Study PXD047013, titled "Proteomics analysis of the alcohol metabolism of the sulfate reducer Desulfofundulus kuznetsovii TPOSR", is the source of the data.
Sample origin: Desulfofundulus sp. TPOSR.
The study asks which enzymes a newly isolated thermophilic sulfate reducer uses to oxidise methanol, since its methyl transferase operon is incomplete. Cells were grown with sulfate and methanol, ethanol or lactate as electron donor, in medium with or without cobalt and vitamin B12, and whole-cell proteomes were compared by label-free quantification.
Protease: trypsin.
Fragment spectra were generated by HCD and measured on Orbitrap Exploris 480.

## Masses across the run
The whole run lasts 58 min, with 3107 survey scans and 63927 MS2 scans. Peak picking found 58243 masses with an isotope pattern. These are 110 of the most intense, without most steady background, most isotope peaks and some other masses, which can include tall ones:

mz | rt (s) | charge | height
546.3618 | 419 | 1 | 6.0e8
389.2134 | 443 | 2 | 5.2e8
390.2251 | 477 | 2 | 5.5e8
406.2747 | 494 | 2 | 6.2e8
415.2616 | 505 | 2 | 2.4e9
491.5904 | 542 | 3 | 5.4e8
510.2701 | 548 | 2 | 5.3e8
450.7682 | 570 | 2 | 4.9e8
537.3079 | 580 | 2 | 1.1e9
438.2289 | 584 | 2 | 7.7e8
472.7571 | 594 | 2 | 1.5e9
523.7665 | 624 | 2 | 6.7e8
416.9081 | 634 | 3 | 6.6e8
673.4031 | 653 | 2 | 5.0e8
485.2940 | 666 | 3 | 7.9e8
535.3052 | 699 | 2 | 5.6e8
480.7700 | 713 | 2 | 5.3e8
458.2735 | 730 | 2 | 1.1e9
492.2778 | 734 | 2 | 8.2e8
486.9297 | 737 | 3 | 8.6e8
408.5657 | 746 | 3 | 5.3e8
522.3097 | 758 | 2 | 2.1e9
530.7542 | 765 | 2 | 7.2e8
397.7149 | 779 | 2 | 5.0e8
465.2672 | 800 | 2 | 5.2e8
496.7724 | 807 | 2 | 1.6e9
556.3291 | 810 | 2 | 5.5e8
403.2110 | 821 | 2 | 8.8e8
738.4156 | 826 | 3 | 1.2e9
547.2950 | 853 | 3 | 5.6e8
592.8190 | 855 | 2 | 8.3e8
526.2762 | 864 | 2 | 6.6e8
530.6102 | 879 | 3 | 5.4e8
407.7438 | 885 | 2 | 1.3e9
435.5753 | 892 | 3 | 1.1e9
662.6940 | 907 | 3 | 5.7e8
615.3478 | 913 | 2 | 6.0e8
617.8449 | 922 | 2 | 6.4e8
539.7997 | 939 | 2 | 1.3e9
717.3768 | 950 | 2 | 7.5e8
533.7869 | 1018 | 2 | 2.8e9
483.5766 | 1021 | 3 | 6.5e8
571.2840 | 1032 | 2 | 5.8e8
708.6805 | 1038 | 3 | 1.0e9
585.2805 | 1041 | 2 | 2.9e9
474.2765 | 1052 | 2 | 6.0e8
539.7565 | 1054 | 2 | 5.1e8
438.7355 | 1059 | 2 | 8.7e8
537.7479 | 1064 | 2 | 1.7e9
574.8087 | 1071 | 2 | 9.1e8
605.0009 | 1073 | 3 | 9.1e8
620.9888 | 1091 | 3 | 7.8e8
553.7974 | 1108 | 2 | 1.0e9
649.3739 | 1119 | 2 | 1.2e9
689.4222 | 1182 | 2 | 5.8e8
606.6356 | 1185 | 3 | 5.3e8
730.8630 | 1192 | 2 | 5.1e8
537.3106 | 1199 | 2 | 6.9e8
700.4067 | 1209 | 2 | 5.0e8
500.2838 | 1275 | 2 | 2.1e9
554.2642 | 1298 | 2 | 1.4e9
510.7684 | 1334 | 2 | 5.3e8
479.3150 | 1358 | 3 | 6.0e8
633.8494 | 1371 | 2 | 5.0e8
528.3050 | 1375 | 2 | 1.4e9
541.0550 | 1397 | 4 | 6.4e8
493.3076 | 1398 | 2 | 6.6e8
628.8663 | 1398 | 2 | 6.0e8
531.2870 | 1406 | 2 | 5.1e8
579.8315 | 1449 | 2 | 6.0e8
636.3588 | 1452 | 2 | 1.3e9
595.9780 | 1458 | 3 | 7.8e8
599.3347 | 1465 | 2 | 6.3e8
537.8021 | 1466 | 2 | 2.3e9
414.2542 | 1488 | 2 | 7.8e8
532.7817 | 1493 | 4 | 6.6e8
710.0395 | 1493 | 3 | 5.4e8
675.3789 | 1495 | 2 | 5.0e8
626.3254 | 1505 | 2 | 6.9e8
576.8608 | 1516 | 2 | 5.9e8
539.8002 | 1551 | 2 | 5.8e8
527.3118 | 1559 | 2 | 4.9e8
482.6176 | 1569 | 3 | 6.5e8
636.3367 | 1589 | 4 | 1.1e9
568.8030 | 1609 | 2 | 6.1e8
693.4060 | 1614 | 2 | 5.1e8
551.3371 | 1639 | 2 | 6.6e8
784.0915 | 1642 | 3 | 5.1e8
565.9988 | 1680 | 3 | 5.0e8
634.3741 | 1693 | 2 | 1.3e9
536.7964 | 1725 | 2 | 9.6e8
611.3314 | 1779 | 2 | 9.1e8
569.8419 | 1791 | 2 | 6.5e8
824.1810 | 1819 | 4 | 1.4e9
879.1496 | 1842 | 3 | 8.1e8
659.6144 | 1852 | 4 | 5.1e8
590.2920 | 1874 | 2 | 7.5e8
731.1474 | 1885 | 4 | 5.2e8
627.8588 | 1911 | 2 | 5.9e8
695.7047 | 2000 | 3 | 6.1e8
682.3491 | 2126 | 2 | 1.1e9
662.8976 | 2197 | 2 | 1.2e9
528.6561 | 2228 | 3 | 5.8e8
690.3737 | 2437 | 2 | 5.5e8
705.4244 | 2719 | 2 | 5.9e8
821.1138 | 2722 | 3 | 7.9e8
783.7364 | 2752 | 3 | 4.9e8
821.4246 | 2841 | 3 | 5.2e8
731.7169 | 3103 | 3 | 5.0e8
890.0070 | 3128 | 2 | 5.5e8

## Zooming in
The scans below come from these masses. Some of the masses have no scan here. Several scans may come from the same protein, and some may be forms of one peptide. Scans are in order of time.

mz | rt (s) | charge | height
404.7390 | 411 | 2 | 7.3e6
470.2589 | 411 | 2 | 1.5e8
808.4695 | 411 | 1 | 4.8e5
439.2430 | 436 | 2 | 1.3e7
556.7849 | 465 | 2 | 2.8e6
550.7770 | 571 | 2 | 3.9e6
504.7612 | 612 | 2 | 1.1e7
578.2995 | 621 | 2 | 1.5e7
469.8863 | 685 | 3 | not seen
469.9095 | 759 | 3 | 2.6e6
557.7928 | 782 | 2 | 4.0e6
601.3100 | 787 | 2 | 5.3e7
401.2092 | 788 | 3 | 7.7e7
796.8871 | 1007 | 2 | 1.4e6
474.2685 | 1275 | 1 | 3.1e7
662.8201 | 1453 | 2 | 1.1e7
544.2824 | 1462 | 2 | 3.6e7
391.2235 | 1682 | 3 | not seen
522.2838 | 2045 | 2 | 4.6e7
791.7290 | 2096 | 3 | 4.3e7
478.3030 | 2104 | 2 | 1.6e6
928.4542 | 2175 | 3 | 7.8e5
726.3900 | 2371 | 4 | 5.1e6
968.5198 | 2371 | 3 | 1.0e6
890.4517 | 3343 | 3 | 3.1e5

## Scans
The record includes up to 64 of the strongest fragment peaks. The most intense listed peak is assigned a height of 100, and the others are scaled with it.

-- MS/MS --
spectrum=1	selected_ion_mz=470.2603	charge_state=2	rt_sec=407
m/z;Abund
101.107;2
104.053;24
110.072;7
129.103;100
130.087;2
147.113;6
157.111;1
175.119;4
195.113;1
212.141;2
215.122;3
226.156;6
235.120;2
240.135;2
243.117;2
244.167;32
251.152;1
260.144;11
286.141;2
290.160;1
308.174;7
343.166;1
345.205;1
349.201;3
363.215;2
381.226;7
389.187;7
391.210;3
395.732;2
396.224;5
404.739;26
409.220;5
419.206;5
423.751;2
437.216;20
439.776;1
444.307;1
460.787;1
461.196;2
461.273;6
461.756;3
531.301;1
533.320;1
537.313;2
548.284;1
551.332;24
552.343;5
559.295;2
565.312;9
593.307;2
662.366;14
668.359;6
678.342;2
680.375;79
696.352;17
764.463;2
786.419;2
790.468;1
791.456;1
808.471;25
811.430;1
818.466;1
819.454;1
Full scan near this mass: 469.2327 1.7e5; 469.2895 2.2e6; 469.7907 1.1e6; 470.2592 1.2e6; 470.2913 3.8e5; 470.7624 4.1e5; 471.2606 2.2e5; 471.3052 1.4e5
Identified fragments: y1 (147.113), y2 (244.167), y3 (381.226), y5 (551.332), y6 (680.375), y7 (808.471), y7^2 (404.739), b2 (260.144), b3 (389.187), b5 (559.295), b6 (696.352), y1-H2O (129.103), y1-NH3 (130.087), y2-H2O (226.156), y3-H2O (363.215), y6-H2O (662.366), y7-H2O (790.468), y7-H2O^2 (395.732), y7-NH3^2 (396.224), b2-NH3 (243.117), b6-H2O (678.342), a5 (531.301), a6 (668.359), internal HP (235.120), internal IH (251.152), internal GIH (308.174), internal EGIH (437.216), immonium K (101.107), immonium M (104.053), immonium H (110.072)
First choice: MKEGIHPK (almost certain, 99%)
Protein: Large ribosomal subunit protein bL31 (rpmE, A0A6N7ISL4, Desulfofundulus thermobenzoicus)

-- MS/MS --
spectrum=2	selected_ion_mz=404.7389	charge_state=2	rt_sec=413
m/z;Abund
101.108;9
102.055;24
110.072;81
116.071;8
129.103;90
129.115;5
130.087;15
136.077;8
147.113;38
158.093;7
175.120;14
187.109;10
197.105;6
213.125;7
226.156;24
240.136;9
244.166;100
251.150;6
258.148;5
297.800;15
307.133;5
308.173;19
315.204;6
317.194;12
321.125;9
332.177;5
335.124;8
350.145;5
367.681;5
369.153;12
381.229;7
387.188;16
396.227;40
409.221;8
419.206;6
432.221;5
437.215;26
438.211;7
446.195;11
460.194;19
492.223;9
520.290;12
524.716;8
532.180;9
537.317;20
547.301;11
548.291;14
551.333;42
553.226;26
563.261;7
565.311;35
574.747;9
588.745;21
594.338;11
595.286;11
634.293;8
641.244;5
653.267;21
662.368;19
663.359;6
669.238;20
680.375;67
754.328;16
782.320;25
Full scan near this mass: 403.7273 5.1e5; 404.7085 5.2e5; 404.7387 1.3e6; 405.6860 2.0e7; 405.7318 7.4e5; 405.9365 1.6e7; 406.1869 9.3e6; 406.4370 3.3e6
Against scan 1, this peptide measures about 131.04 Da lighter. Shared peaks include scan 1's y1, y2, y3, y5 and y6. Shifted by that mass: that scan's b3 to 258.148 (b2 here), b6 to 565.311 (b5 here).
Identified fragments: y1 (147.113), y2 (244.166), y3 (381.229), y5 (551.333), y6 (680.375), b2 (258.148), b5 (565.311), b6 (662.368), y1-H2O (129.103), y1-NH3 (130.087), y2-H2O (226.156), y6-NH3^2 (332.177), b2-H2O (240.136), b5-H2O (547.301), b5-NH3 (548.291), a1 (101.108), a5 (537.317), precursor-NH3^2 (396.227), internal IH (251.150), internal GIH (308.173), internal EGIH (437.215), immonium E (102.055), immonium H (110.072)
First choice: KEGIHPK (almost certain, 99%)
Protein: Large ribosomal subunit protein bL31 (rpmE, A0A6N7ISL4, Desulfofundulus thermobenzoicus)

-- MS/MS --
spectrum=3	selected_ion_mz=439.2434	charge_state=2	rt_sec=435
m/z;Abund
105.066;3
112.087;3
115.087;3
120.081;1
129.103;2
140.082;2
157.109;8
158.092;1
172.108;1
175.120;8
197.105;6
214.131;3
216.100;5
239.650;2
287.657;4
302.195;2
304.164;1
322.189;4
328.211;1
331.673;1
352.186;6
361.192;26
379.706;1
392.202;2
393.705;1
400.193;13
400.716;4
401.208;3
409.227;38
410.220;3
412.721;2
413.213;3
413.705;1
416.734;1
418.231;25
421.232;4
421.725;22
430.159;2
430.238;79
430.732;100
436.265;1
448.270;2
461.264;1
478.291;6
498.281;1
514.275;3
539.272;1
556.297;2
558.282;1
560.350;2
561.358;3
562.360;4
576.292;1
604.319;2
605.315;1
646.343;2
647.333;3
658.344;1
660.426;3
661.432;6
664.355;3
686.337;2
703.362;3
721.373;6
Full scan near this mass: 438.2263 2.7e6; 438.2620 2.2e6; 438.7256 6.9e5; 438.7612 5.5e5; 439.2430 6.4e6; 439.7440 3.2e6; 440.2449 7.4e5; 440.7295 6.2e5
Identified fragments: y1 (175.120), y2 (322.189), y3 (478.291), y5 (664.355), b2 (214.131), b4 (400.193), b5 (556.297), b6 (703.362), b6^2 (352.186), y1-H2O (157.109), y1-NH3 (158.092), y3-NH3 (461.264), y4-NH3 (576.292), y5-H2O (646.343), y5-NH3 (647.333), b2-NH3 (197.105), b5-NH3 (539.272), b6-NH3 (686.337), precursor-H2O^2 (430.238), precursor-NH3^2 (430.732), immonium R-NH3 (112.087), immonium F (120.081)
First choice: GRADRFR (almost certain, 98%)
Protein: Large ribosomal subunit protein bL31 (rpmE, A0A6N7ISL4, Desulfofundulus thermobenzoicus)

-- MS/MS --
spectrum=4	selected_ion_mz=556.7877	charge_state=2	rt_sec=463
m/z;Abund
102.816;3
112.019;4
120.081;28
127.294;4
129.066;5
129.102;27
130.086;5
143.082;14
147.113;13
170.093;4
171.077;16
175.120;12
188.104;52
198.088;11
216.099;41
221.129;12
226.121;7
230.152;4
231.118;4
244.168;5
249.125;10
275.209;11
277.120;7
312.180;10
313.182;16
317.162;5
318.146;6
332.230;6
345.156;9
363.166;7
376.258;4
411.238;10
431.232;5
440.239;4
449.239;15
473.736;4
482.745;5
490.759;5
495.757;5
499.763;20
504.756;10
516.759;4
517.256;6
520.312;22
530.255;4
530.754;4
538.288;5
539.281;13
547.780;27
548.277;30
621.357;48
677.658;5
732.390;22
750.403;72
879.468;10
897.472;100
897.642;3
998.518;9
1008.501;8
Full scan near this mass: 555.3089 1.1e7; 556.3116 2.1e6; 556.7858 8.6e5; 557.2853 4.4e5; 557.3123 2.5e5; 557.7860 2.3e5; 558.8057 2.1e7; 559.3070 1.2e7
Identified fragments: y1 (147.113), y2 (275.209), y3 (376.258), y5 (520.312), y6 (621.357), y7 (750.403), y8 (897.472), y8^2 (449.239), y9 (998.518), y9^2 (499.763), b2 (216.099), b3 (363.166), y1-H2O (129.102), y1-NH3 (130.086), y7-H2O (732.390), y8-H2O (879.468), y8-H2O^2 (440.239), y9-H2O^2 (490.759), b2-H2O (198.088), b3-H2O (345.156), a2 (188.104), precursor-H2O^2 (547.780), precursor-NH3^2 (548.277), internal TF-CO (221.129), internal TK (230.152), internal TF (249.125), internal FE (277.120), immonium F (120.081)
First choice: NTFETGSTKK (almost certain, 99%)
Protein: Large ribosomal subunit protein bL31 (rpmE, A0A6N7ISL4, Desulfofundulus thermobenzoicus)

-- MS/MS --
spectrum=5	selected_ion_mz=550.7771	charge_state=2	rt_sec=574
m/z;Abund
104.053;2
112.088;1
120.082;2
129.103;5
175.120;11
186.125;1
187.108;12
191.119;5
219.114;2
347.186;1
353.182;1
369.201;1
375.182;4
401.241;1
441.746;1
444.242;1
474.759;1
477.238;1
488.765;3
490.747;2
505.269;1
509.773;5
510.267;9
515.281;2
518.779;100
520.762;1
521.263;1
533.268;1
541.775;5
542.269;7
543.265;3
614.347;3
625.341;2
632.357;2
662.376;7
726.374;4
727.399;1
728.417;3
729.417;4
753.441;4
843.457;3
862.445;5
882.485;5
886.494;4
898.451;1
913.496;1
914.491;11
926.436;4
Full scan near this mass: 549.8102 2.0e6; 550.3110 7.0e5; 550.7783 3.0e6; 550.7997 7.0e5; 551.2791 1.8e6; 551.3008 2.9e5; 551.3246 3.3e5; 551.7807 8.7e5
Identified fragments: y1 (175.120), y3 (369.201), y6 (726.374), y7^2 (441.746), b3 (375.182), b8 (926.436), y6-CH4SO (662.376), b8-CH4SO (862.445), a3 (347.186), precursor-CH4SO^2 (518.779), precursor-H2O^2 (541.775), precursor-NH3^2 (542.269), immonium M (104.053), immonium R-NH3 (112.088)
First choice: MSRPM(+15.99)IGHR (about even, 50%)
Protein: Aspartate aminotransferase (SAMN02745219_03141, A0A1M6LFM0, Desulfofundulus thermosubterraneus), if the peptide is right

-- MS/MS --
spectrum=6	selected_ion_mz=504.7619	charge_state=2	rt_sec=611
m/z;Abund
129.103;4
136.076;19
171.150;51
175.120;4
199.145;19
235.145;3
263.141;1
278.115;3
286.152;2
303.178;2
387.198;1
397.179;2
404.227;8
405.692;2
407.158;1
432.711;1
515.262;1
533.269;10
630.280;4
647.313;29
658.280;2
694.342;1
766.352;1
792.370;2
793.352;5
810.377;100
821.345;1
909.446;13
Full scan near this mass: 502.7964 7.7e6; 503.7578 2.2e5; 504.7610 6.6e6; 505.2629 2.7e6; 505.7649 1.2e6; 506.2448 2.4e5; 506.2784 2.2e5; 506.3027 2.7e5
Identified fragments: y1 (175.120), y2 (303.178), y3 (404.227), y4 (533.269), y5 (647.313), y6 (810.377), y6^2 (405.692), y7 (909.446), b2 (199.145), y2-NH3 (286.152), y3-NH3 (387.198), y4-H2O (515.262), y6-H2O (792.370), y6-NH3 (793.352), y6-NH3^2 (397.179), a2 (171.150), internal VY-CO (235.145), internal VY (263.141), internal YN (278.115), internal YNE (407.158), immonium Y (136.076)
First choice: VVYNETQR (almost certain, 99%)
Protein: Benzoyl-CoA reductase/2-hydroxyglutaryl-CoA dehydratase subunit, BcrC/BadD/HgdB (SAMN02745219_02470, A0A1M6J027, Desulfofundulus thermosubterraneus)

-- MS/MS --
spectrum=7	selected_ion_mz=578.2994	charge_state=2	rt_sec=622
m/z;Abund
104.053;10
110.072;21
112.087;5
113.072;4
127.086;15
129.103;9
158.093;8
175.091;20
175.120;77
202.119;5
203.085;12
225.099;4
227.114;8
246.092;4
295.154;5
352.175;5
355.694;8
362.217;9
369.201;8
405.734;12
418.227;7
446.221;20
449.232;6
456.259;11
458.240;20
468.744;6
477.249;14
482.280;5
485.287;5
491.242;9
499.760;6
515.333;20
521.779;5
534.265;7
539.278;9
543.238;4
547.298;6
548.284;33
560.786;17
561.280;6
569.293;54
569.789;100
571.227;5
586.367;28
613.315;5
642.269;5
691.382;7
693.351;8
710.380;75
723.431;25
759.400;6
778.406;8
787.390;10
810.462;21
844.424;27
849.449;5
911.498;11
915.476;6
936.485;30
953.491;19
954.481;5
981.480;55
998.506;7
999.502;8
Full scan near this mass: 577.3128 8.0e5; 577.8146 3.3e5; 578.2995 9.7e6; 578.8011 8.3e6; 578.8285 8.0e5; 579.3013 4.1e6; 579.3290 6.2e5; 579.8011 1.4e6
Identified fragments: y1 (175.120), y3 (369.201), y4 (482.280), y5 (613.315), y6 (710.380), y6^2 (355.694), b2 (203.085), b4 (446.221), b7 (787.390), b8 (844.424), b9 (981.480), b9^2 (491.242), y1-NH3 (158.093), y2-NH3 (295.154), y3-NH3 (352.175), y6-NH3 (693.351), y7-NH3 (849.449), y8-NH3 (936.485), y8-NH3^2 (468.744), y9-NH3^2 (534.265), a2 (175.091), a4 (418.227), a7 (759.400), a9 (953.491), precursor-H2O^2 (569.293), precursor-NH3^2 (569.789), immonium M (104.053), immonium H (110.072), immonium R-NH3 (112.087)
First choice: AMSRPMIGHR (almost certain, 99%)
Protein: Aspartate aminotransferase (SAMN02745219_03141, A0A1M6LFM0, Desulfofundulus thermosubterraneus)

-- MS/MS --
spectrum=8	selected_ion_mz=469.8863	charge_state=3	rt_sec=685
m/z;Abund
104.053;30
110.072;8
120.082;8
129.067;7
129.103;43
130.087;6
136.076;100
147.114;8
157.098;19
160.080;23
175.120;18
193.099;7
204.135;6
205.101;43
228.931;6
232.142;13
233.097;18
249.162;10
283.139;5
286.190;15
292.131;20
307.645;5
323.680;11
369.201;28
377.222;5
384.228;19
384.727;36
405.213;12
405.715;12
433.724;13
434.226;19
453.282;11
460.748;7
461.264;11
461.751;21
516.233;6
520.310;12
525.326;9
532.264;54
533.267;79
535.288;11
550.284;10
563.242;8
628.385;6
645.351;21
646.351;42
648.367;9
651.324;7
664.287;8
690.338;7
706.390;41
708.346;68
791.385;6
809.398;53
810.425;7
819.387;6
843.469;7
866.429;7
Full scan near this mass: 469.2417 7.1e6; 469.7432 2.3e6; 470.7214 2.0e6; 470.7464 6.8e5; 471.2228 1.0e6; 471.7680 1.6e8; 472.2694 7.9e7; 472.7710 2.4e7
Identified fragments: -
First choice: no confident match
Part of the spectrum fits: AGYLYHGR, 2+, precursor 468.74. Ions: b2 (129.067), y1 (175.120), y2 (232.142), b3 (292.131), y3 (369.201), b4 (405.213), y4 (532.264), y5 (645.351)

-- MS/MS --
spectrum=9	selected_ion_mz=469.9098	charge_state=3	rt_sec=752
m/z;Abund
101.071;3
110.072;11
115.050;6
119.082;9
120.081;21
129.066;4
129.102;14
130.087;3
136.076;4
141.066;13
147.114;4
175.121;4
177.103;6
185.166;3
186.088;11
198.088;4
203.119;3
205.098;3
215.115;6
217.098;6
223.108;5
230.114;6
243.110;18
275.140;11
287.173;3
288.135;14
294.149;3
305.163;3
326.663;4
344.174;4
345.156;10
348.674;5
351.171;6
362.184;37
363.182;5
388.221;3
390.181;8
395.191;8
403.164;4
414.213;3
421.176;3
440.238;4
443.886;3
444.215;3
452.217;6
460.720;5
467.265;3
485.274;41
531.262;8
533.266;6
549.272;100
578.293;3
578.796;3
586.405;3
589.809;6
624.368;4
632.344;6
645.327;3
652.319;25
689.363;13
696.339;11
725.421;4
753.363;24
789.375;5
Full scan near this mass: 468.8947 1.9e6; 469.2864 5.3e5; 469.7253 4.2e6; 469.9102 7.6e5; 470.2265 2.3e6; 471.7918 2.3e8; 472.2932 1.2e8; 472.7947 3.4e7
Identified fragments: y1 (175.121), y3 (440.238), y5 (652.319), y5^2 (326.663), y6 (789.375), y6^2 (395.191), y8^2 (533.266), y9^2 (589.809), b2 (230.114), y10-NH3^2 (645.327), immonium Q (101.071), immonium H (110.072), immonium Y (136.076)
First choice: TQIYLHPDQHR (highly likely, 90%)
Protein: Ribbon-helix-helix protein, copG family (SAMN02745219_02162, A0A1M6I021, Desulfofundulus thermosubterraneus)
Looks chimeric with: GGAGFPTGM(+15.99)K, 2+, precursor 469.72. Ions: b2 (115.050), y1 (147.114), b3 (186.088), b4 (243.110), y2 (294.149), y3 (351.171), b5 (390.181), y4 (452.217), y5 (549.272), y6 (696.339), y7 (753.363)

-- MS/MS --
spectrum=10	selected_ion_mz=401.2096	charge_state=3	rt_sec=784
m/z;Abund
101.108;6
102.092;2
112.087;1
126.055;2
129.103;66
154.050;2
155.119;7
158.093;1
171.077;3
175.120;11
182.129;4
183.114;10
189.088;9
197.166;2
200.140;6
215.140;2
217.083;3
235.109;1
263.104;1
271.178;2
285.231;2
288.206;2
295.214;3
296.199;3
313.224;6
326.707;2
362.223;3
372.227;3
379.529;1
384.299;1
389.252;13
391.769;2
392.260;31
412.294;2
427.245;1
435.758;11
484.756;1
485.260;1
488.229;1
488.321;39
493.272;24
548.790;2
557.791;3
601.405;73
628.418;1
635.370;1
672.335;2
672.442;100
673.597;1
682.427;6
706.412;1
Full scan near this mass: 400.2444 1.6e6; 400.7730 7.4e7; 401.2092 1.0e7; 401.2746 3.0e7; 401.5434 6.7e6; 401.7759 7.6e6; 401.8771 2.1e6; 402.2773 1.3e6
Identified fragments: y1 (175.120), y5^2 (326.707), y6^2 (362.223), y7^2 (435.758), y8^2 (493.272), y9^2 (557.791), b2 (217.083), y1-NH3 (158.093), y5-NH3 (635.370), y6-NH3 (706.412), y7-NH3^2 (427.245), y8-NH3^2 (484.756), y9-H2O^2 (548.790), a2 (189.088), immonium R-NH3 (112.087), y8-NH3^2 isotope (485.260)
First choice: SEDFAALHRR (almost certain, 99%)
Protein: Aspartate aminotransferase (SAMN02745219_03141, A0A1M6LFM0, Desulfofundulus thermosubterraneus)

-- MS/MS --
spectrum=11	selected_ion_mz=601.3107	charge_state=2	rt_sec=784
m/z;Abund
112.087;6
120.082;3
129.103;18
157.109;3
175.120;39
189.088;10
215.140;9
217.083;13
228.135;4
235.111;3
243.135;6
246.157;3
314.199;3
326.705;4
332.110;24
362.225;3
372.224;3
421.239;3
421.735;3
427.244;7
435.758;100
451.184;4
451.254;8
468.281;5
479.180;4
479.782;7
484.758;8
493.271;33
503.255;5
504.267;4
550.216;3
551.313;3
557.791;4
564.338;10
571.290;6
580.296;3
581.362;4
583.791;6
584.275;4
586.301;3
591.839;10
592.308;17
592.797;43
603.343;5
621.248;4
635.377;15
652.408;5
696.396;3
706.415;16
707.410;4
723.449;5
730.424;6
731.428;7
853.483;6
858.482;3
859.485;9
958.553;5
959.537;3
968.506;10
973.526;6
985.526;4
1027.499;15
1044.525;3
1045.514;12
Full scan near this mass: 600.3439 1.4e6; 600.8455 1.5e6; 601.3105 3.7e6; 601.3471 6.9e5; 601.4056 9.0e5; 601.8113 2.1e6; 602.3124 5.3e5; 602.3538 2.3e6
Same neutral mass as scan 10, at another charge and at about the same time. Shared peaks include scan 10's b2, y1, y5^2, y6^2, y7^2, y8^2 and y9^2.
Identified fragments: y1 (175.120), y3 (468.281), y4 (581.362), y5 (652.408), y5^2 (326.705), y6 (723.449), y6^2 (362.225), y7^2 (435.758), y8 (985.526), y8^2 (493.271), y9^2 (557.791), b2 (217.083), b3 (332.110), b4 (479.180), b5 (550.216), b6 (621.248), b9 (1027.499), y1-H2O (157.109), y2-NH3 (314.199), y3-NH3 (451.254), y4-NH3 (564.338), y5-NH3 (635.377), y6-NH3 (706.415), y7-NH3 (853.483), y7-NH3^2 (427.244), y8-NH3 (968.506), y8-NH3^2 (484.758), a2 (189.088), a4 (451.184), precursor-H2O^2 (592.308), precursor-NH3^2 (592.797), immonium R-NH3 (112.087), immonium F (120.082)
First choice: SEDFAALHRR (almost certain, 99%)
Protein: Aspartate aminotransferase (SAMN02745219_03141, A0A1M6LFM0, Desulfofundulus thermosubterraneus)

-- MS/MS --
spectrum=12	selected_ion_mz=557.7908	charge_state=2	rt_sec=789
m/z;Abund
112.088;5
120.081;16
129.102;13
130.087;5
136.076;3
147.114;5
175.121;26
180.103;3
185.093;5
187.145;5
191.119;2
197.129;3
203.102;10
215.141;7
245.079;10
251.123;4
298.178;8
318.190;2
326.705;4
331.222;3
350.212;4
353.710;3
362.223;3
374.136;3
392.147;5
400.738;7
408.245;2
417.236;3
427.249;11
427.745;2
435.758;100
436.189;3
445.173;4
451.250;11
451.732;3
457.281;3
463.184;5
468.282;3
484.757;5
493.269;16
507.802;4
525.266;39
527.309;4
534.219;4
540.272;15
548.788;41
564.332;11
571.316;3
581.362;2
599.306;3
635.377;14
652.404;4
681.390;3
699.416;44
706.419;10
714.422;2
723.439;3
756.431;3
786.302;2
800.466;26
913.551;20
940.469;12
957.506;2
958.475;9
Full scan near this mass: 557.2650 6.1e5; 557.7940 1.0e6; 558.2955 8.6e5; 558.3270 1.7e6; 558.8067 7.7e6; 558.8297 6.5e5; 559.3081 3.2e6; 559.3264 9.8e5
Against scan 11, this peptide measures about 87.04 Da lighter. Recurring here: scan 11's y3, y4, y5, y5^2, y6, y6^2, y7^2 and y8^2. Moved by the same mass: that scan's b4 to 392.147 (b3 here), b5 to 463.184 (b4 here), b6 to 534.219 (b5 here), b9 to 940.469 (b8 here).
Identified fragments: y1 (175.121), y2 (331.222), y3 (468.282), y4 (581.362), y5 (652.404), y5^2 (326.705), y6 (723.439), y6^2 (362.223), y7^2 (435.758), y8^2 (493.269), b2 (245.079), b3 (392.147), b4 (463.184), b5 (534.219), b8 (940.469), y3-NH3 (451.250), y5-NH3 (635.377), y5-NH3^2 (318.190), y6-NH3 (706.419), y6-NH3^2 (353.710), y7-NH3^2 (427.249), y8-NH3^2 (484.757), b3-H2O (374.136), b4-H2O (445.173), precursor-H2O^2 (548.788), immonium R-NH3 (112.088), immonium F (120.081)
First choice: EDFAALHRR (almost certain, 99%)
Protein: Aspartate aminotransferase (SAMN02745219_03141, A0A1M6LFM0, Desulfofundulus thermosubterraneus)

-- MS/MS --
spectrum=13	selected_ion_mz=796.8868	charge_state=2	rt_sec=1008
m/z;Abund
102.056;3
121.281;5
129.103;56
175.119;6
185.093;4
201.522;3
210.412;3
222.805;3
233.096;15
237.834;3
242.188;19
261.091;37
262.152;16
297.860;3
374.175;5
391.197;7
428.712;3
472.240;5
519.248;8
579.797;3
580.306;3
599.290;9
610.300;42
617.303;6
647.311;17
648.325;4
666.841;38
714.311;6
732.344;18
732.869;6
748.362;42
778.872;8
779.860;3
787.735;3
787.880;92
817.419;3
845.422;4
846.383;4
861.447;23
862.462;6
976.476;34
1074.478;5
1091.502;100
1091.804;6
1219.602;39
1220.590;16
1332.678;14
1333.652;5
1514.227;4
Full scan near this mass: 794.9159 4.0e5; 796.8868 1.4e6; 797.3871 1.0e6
Identified fragments: y1 (175.119), y2 (262.152), y3 (391.197), y4 (519.248), y5 (647.311), y6 (748.362), y7 (861.447), y8 (976.476), y9 (1091.502), y10 (1219.602), y10^2 (610.300), y11 (1332.678), y11^2 (666.841), b2 (261.091), b3 (374.175), b5 (617.303), b7 (845.422), y9-NH3 (1074.478), b5-H2O (599.290), b6-H2O (714.311), a1 (102.056), a2 (233.096), a7 (817.419), precursor-H2O^2 (787.880), internal LK (242.188), internal LKDD (472.240)
First choice: EMLKDDITQQESR (more likely than not, 75%)

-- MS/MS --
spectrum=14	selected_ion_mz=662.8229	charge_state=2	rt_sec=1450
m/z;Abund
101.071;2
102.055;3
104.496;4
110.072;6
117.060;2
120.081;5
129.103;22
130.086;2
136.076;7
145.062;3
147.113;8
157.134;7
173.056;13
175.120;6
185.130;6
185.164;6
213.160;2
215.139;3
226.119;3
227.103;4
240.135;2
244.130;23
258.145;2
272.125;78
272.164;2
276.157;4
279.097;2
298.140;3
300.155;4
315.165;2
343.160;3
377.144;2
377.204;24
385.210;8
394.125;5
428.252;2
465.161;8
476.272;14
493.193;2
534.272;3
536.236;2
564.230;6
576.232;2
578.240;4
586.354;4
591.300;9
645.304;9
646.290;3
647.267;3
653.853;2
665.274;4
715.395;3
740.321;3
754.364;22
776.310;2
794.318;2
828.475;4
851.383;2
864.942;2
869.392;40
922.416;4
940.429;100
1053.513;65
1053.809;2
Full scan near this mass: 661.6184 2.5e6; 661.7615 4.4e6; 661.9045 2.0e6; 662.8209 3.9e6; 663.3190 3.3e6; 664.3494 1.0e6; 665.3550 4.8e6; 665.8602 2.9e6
Identified fragments: y1 (147.113), y2 (276.157), y3 (377.204), y4 (476.272), y5 (591.300), y6 (754.364), y7 (869.392), y8 (940.429), y9 (1053.513), b2 (173.056), b3 (272.125), b4 (385.210), y1-H2O (129.103), y1-NH3 (130.086), y2-H2O (258.145), y7-H2O (851.383), y8-H2O (922.416), a2 (145.062), a3 (244.130), internal IA-CO (157.134), internal IA (185.130), internal VI-CO (185.164), internal VI (213.160), internal DY (279.097), internal IAD (300.155), internal DYD (394.125), internal ADYD (465.161), internal DYDV (493.193), immonium E (102.055), immonium Y (136.076)
First choice: DGVIADYDVTEK (almost certain, 99%)
Protein: Cell shape-determining protein MreB (mreB, A0A1M6HPR8, Desulfofundulus thermosubterraneus)

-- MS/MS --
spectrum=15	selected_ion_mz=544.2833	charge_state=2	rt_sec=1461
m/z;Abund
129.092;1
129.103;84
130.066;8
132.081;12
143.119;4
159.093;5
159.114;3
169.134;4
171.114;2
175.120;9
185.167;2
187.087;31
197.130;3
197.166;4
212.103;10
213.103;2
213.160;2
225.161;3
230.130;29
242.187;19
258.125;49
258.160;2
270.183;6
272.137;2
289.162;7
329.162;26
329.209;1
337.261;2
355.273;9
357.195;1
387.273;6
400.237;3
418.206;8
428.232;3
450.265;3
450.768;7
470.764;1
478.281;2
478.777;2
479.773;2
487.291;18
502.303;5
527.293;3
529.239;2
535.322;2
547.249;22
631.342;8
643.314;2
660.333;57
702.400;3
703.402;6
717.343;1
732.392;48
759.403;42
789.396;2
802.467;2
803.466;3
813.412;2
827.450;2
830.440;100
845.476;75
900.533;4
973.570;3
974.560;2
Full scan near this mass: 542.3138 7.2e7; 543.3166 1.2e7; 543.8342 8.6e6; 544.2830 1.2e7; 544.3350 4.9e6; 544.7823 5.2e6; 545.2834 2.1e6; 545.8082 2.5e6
Identified fragments: y1 (175.120), y2 (289.162), y3 (418.206), y4 (547.249), y5 (660.333), y6 (759.403), y7 (830.440), b2 (258.125), b3 (329.162), b4 (428.232), y2-NH3 (272.137), y4-H2O (529.239), y7-NH3 (813.412), a2 (230.130), a4 (400.237), internal AV-CO (143.119), internal AV (171.114), internal VI-CO (185.167), internal VI (213.160), internal WAV (357.195), immonium W (159.093)
First choice: AWAVIEENR (almost certain, 99%)
Protein: Aspartate aminotransferase (SAMN02745219_03141, A0A1M6LFM0, Desulfofundulus thermosubterraneus)

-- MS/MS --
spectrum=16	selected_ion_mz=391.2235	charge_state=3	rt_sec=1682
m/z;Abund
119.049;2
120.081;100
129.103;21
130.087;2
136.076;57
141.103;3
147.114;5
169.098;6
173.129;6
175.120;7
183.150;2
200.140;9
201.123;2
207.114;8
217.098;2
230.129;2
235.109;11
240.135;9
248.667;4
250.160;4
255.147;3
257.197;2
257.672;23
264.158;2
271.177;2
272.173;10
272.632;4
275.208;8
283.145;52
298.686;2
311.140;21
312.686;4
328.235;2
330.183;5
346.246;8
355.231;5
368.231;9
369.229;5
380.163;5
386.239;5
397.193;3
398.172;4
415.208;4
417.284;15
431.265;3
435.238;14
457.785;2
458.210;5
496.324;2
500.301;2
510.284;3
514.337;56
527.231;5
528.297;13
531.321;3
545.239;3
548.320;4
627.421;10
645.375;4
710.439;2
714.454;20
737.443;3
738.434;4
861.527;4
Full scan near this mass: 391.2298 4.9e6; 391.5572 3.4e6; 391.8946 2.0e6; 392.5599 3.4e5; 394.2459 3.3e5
Identified fragments: y1 (147.114), y2 (275.208), y3 (346.246), y4 (417.284), y5 (514.337), y5^2 (257.672), y6 (627.421), y7 (714.454), y8 (861.527), y8^2 (431.265), b2 (311.140), b3 (458.210), b4 (545.239), y1-H2O (129.103), y1-NH3 (130.087), y2-H2O (257.197), y3-H2O (328.235), b4-H2O (527.231), a2 (283.145), internal PA-CO (141.103), internal PA (169.098), internal SL-CO (173.129), internal AK (200.140), internal SL (201.123), internal FS-CO (207.114), internal FS-H2O (217.098), internal FS (235.109), internal PAA (240.135), internal AAK (271.177), internal PAAK (368.231), internal YFS-H2O (380.163), internal YFS (398.172), immonium F (120.081), immonium Y (136.076)
First choice: FYFSLPAAKK (almost certain, 99%)
Protein: Aspartate aminotransferase (SAMN02745219_03141, A0A1M6LFM0, Desulfofundulus thermosubterraneus)

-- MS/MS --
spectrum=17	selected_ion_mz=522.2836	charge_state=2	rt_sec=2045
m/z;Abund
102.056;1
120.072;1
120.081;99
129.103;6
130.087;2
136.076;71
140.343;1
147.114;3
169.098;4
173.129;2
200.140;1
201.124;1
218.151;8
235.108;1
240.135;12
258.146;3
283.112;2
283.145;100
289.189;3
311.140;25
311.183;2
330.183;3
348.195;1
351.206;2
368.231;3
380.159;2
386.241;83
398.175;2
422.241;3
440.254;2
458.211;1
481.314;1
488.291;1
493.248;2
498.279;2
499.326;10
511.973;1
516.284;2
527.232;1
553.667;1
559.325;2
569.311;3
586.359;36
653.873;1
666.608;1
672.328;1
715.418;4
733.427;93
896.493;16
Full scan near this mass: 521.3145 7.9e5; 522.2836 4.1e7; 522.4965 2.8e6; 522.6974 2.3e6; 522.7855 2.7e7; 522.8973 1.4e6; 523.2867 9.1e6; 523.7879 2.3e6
Relative to scan 16, this peptide measures about 128.10 Da lighter. Shared peaks include that scan's b2, b3 and y1. Moved by the same mass: that scan's y3 to 218.151 (y2 here), y4 to 289.189 (y3 here), y5 to 386.241 (y4 here), y6 to 499.326 (y5 here), y7 to 586.359 (y6 here).
Identified fragments: y1 (147.114), y2 (218.151), y3 (289.189), y4 (386.241), y5 (499.326), y6 (586.359), y7 (733.427), y8 (896.493), b2 (311.140), b3 (458.211), y1-H2O (129.103), y1-NH3 (130.087), y2-H2O (200.140), y2-NH3 (201.124), y4-H2O (368.231), y7-H2O (715.418), b4-H2O (527.232), a2 (283.145), internal PA (169.098), internal FS (235.108), internal PAA (240.135), internal FSL-H2O (330.183), internal FSL (348.195), internal YFS (398.175), immonium F (120.081), immonium Y (136.076)
First choice: FYFSLPAAK (almost certain, 99%)
Protein: Aspartate aminotransferase (SAMN02745219_03141, A0A1M6LFM0, Desulfofundulus thermosubterraneus)

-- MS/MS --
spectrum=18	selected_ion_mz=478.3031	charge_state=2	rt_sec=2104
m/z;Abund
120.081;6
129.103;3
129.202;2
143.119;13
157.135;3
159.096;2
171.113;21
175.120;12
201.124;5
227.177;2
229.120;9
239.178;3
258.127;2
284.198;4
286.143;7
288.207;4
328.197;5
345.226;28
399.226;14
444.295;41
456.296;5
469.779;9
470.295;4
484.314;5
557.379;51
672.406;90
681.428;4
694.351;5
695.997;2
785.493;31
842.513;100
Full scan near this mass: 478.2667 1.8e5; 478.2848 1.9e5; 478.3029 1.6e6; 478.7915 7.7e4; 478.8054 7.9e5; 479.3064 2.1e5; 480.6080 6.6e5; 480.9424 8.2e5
Identified fragments: y1 (175.120), y2 (288.207), y3 (345.226), y4 (444.295), y5 (557.379), y6 (672.406), y7 (785.493), y8 (842.513), b2 (171.113), b3 (284.198), b4 (399.226), y3-NH3 (328.197), a2 (143.119), internal LD-CO (201.124), internal LD (229.120), internal GLD (286.143)
First choice: LGLDLVGLR (almost certain, 99%)
Protein: mRNA interferase RelE/StbE (SAMN02745219_03323, A0A1M6M411, Desulfofundulus thermosubterraneus)

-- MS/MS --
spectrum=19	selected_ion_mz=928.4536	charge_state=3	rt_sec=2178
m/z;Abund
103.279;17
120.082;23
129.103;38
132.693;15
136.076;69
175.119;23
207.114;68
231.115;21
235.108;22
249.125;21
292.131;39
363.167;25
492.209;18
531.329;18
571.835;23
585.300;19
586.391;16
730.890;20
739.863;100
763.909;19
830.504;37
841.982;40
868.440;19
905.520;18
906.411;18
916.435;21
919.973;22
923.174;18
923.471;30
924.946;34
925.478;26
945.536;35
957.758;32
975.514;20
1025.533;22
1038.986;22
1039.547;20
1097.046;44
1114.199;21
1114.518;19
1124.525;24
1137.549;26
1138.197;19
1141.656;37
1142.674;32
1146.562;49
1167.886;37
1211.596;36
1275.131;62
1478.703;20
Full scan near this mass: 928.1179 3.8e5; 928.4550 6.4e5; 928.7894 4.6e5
Identified fragments: y4 (531.329), y7 (830.504), y8 (945.536), y16^2 (925.478), y19^2 (1097.046), y23^2 (1275.131), b2 (235.108), b3 (292.131), b4 (363.167), b5 (492.209), y1-H2O (129.103), a2 (207.114), immonium F (120.082), immonium Y (136.076)
First choice: AYGAEVDEVS(+27.99)FGWGKDVDLSVVREK (less likely, 30%)
Protein: a variant or close relative of Aspartate aminotransferase (SAMN02745219_03141, A0A1M6LFM0, Desulfofundulus thermosubterraneus), if the peptide is right

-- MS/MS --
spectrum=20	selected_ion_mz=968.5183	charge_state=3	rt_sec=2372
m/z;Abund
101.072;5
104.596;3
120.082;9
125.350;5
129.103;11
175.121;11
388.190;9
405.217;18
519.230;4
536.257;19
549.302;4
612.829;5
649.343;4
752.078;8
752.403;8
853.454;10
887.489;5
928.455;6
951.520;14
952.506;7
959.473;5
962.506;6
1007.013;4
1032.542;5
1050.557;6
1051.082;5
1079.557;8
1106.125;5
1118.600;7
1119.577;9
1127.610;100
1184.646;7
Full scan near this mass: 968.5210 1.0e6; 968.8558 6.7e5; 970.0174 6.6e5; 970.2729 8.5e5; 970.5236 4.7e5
Identified fragments: y1 (175.121), y16^2 (853.454), y18^2 (951.520), y22^2 (1127.610), b3 (405.217), b4 (536.257), b5 (649.343), y22-H2O^2 (1118.600), b3-NH3 (388.190), b4-NH3 (519.230), a1 (101.072), precursor-NH3^3 (962.506)
First choice: QYLMIPGPTPVPPSVVAAMSRPMIGHR with an M+1 precursor (highly likely, 90%)
Protein: Aspartate aminotransferase (SAMN02745219_03141, A0A1M6LFM0, Desulfofundulus thermosubterraneus)

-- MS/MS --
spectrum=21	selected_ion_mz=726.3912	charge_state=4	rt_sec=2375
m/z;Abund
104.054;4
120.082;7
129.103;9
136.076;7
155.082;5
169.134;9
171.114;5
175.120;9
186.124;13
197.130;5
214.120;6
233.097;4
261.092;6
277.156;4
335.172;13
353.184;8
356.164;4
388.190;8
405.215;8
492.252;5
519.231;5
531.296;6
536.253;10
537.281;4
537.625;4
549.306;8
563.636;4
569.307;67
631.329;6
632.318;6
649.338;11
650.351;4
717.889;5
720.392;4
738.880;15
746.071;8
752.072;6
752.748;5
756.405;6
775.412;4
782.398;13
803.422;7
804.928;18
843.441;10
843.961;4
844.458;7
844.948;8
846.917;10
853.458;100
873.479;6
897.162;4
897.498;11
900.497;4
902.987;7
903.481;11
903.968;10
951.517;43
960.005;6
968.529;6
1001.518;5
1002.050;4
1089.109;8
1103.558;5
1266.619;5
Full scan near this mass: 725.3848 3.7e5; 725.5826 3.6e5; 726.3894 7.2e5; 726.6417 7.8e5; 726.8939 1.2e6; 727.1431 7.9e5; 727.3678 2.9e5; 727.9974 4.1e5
Identified fragments: y1 (175.120), y14^2 (756.405), y15^2 (804.928), y16^2 (853.458), y16^3 (569.307), y17^2 (902.987), y18^2 (951.517), y19^2 (1002.050), y22^3 (752.072), b3 (405.215), b4 (536.253), b5 (649.338), b7 (803.422), b9 (1001.518), y16-H2O^2 (844.458), y16-NH3^2 (844.948), b3-NH3 (388.190), b4-NH3 (519.231), b5-H2O (631.329), b5-NH3 (632.318), internal PG (155.082), internal PV-CO (169.134), internal VA (171.114), internal PV (197.130), internal YL (277.156), internal PGPT (353.184), internal PGPTPV (549.306), immonium M (104.054), immonium Y (136.076), y17^2 isotope (903.481)
First choice: QYLMIPGPTPVPPSVVAAMSRPMIGHR (highly likely, 90%)
Protein: Aspartate aminotransferase (SAMN02745219_03141, A0A1M6LFM0, Desulfofundulus thermosubterraneus)

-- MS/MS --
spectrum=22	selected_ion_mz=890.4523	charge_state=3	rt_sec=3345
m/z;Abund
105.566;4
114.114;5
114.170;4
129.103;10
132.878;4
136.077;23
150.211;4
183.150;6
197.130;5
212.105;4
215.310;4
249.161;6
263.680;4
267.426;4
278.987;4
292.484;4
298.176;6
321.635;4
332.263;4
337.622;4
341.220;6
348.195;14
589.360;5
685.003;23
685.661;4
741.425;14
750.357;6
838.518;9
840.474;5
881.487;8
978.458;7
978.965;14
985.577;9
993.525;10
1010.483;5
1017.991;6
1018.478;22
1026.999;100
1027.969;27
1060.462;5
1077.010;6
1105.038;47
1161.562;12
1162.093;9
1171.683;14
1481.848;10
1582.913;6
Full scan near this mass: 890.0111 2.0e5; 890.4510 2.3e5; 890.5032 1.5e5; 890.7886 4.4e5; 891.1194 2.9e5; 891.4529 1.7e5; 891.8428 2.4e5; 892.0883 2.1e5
Identified fragments: y8 (993.525), y12^2 (750.357), y16^2 (978.458), y17^2 (1026.999), y19^2 (1105.038), y20^2 (1161.562), b3 (348.195), y17-H2O^2 (1017.991), y17-NH3^2 (1018.478), internal VP (197.130), immonium Y (136.077), y16^2 isotope (978.965)
First choice: LAYIGVPPIMDDLYDYLEERGAR (highly likely, 90%)
Protein: Benzoyl-CoA reductase/2-hydroxyglutaryl-CoA dehydratase subunit, BcrC/BadD/HgdB (SAMN02745219_02470, A0A1M6J027, Desulfofundulus thermosubterraneus)

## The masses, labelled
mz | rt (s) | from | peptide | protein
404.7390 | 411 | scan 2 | KEGIHPK | rpmE
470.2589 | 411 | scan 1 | MKEGIHPK | rpmE
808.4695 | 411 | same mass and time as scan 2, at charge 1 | KEGIHPK | rpmE
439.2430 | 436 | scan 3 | GRADRFR | rpmE
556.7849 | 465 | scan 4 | NTFETGSTKK | rpmE
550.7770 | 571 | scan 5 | MSRPM(+15.99)IGHR (uncertain) | Aspartate aminotransferase (A0A1M6LFM0), if the peptide is right
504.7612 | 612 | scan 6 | VVYNETQR | Benzoyl-CoA reductase/2-hydroxyglutaryl-CoA dehydratase subunit, BcrC/BadD/HgdB (A0A1M6J027)
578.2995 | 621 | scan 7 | AMSRPMIGHR | Aspartate aminotransferase (A0A1M6LFM0)
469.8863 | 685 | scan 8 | unlabelled | -
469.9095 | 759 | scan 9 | TQIYLHPDQHR | Ribbon-helix-helix protein, copG family (A0A1M6I021)
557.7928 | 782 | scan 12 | EDFAALHRR | Aspartate aminotransferase (A0A1M6LFM0)
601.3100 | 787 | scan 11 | SEDFAALHRR | Aspartate aminotransferase (A0A1M6LFM0)
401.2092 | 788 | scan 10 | SEDFAALHRR | Aspartate aminotransferase (A0A1M6LFM0)
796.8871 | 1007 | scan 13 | EMLKDDITQQESR (uncertain) | -
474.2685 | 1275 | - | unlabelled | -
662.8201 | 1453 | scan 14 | DGVIADYDVTEK | mreB
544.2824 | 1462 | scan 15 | AWAVIEENR | Aspartate aminotransferase (A0A1M6LFM0)
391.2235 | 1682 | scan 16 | FYFSLPAAKK | Aspartate aminotransferase (A0A1M6LFM0)
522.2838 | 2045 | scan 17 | FYFSLPAAK | Aspartate aminotransferase (A0A1M6LFM0)
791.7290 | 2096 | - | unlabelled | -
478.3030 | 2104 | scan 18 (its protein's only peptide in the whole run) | LGLDLVGLR | mRNA interferase RelE/StbE (A0A1M6M411) (rests on one peptide)
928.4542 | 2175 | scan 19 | AYGAEVDEVS(+27.99)FGWGKDVDLSVVREK (only a guess) | a variant or close relative of Aspartate aminotransferase (A0A1M6LFM0), if the peptide is right
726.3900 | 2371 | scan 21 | QYLMIPGPTPVPPSVVAAMSRPMIGHR | Aspartate aminotransferase (A0A1M6LFM0)
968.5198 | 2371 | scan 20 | QYLMIPGPTPVPPSVVAAMSRPMIGHR with an M+1 precursor | Aspartate aminotransferase (A0A1M6LFM0)
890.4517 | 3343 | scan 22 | LAYIGVPPIMDDLYDYLEERGAR | Benzoyl-CoA reductase/2-hydroxyglutaryl-CoA dehydratase subunit, BcrC/BadD/HgdB (A0A1M6J027)

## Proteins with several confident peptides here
- Scans 1, 2, 3 and 4: 4 peptides of Large ribosomal subunit protein bL31 (rpmE, A0A6N7ISL4, Desulfofundulus thermobenzoicus). These scans cover residues 1-8, 20-29 and 54-60 of its 66 residues.
- Scans 6 and 22: 2 peptides of Benzoyl-CoA reductase/2-hydroxyglutaryl-CoA dehydratase subunit, BcrC/BadD/HgdB (SAMN02745219_02470, A0A1M6J027, Desulfofundulus thermosubterraneus). These scans cover residues 202-232 of its 327 residues.
- Scans 7, 10, 11, 12, 15, 16, 17, 20 and 21: 7 peptides of Aspartate aminotransferase (SAMN02745219_03141, A0A1M6LFM0, Desulfofundulus thermosubterraneus). These scans cover residues 5-41, 208-216 and 220-229 of its 383 residues. Scans 5 and 19 may belong here too.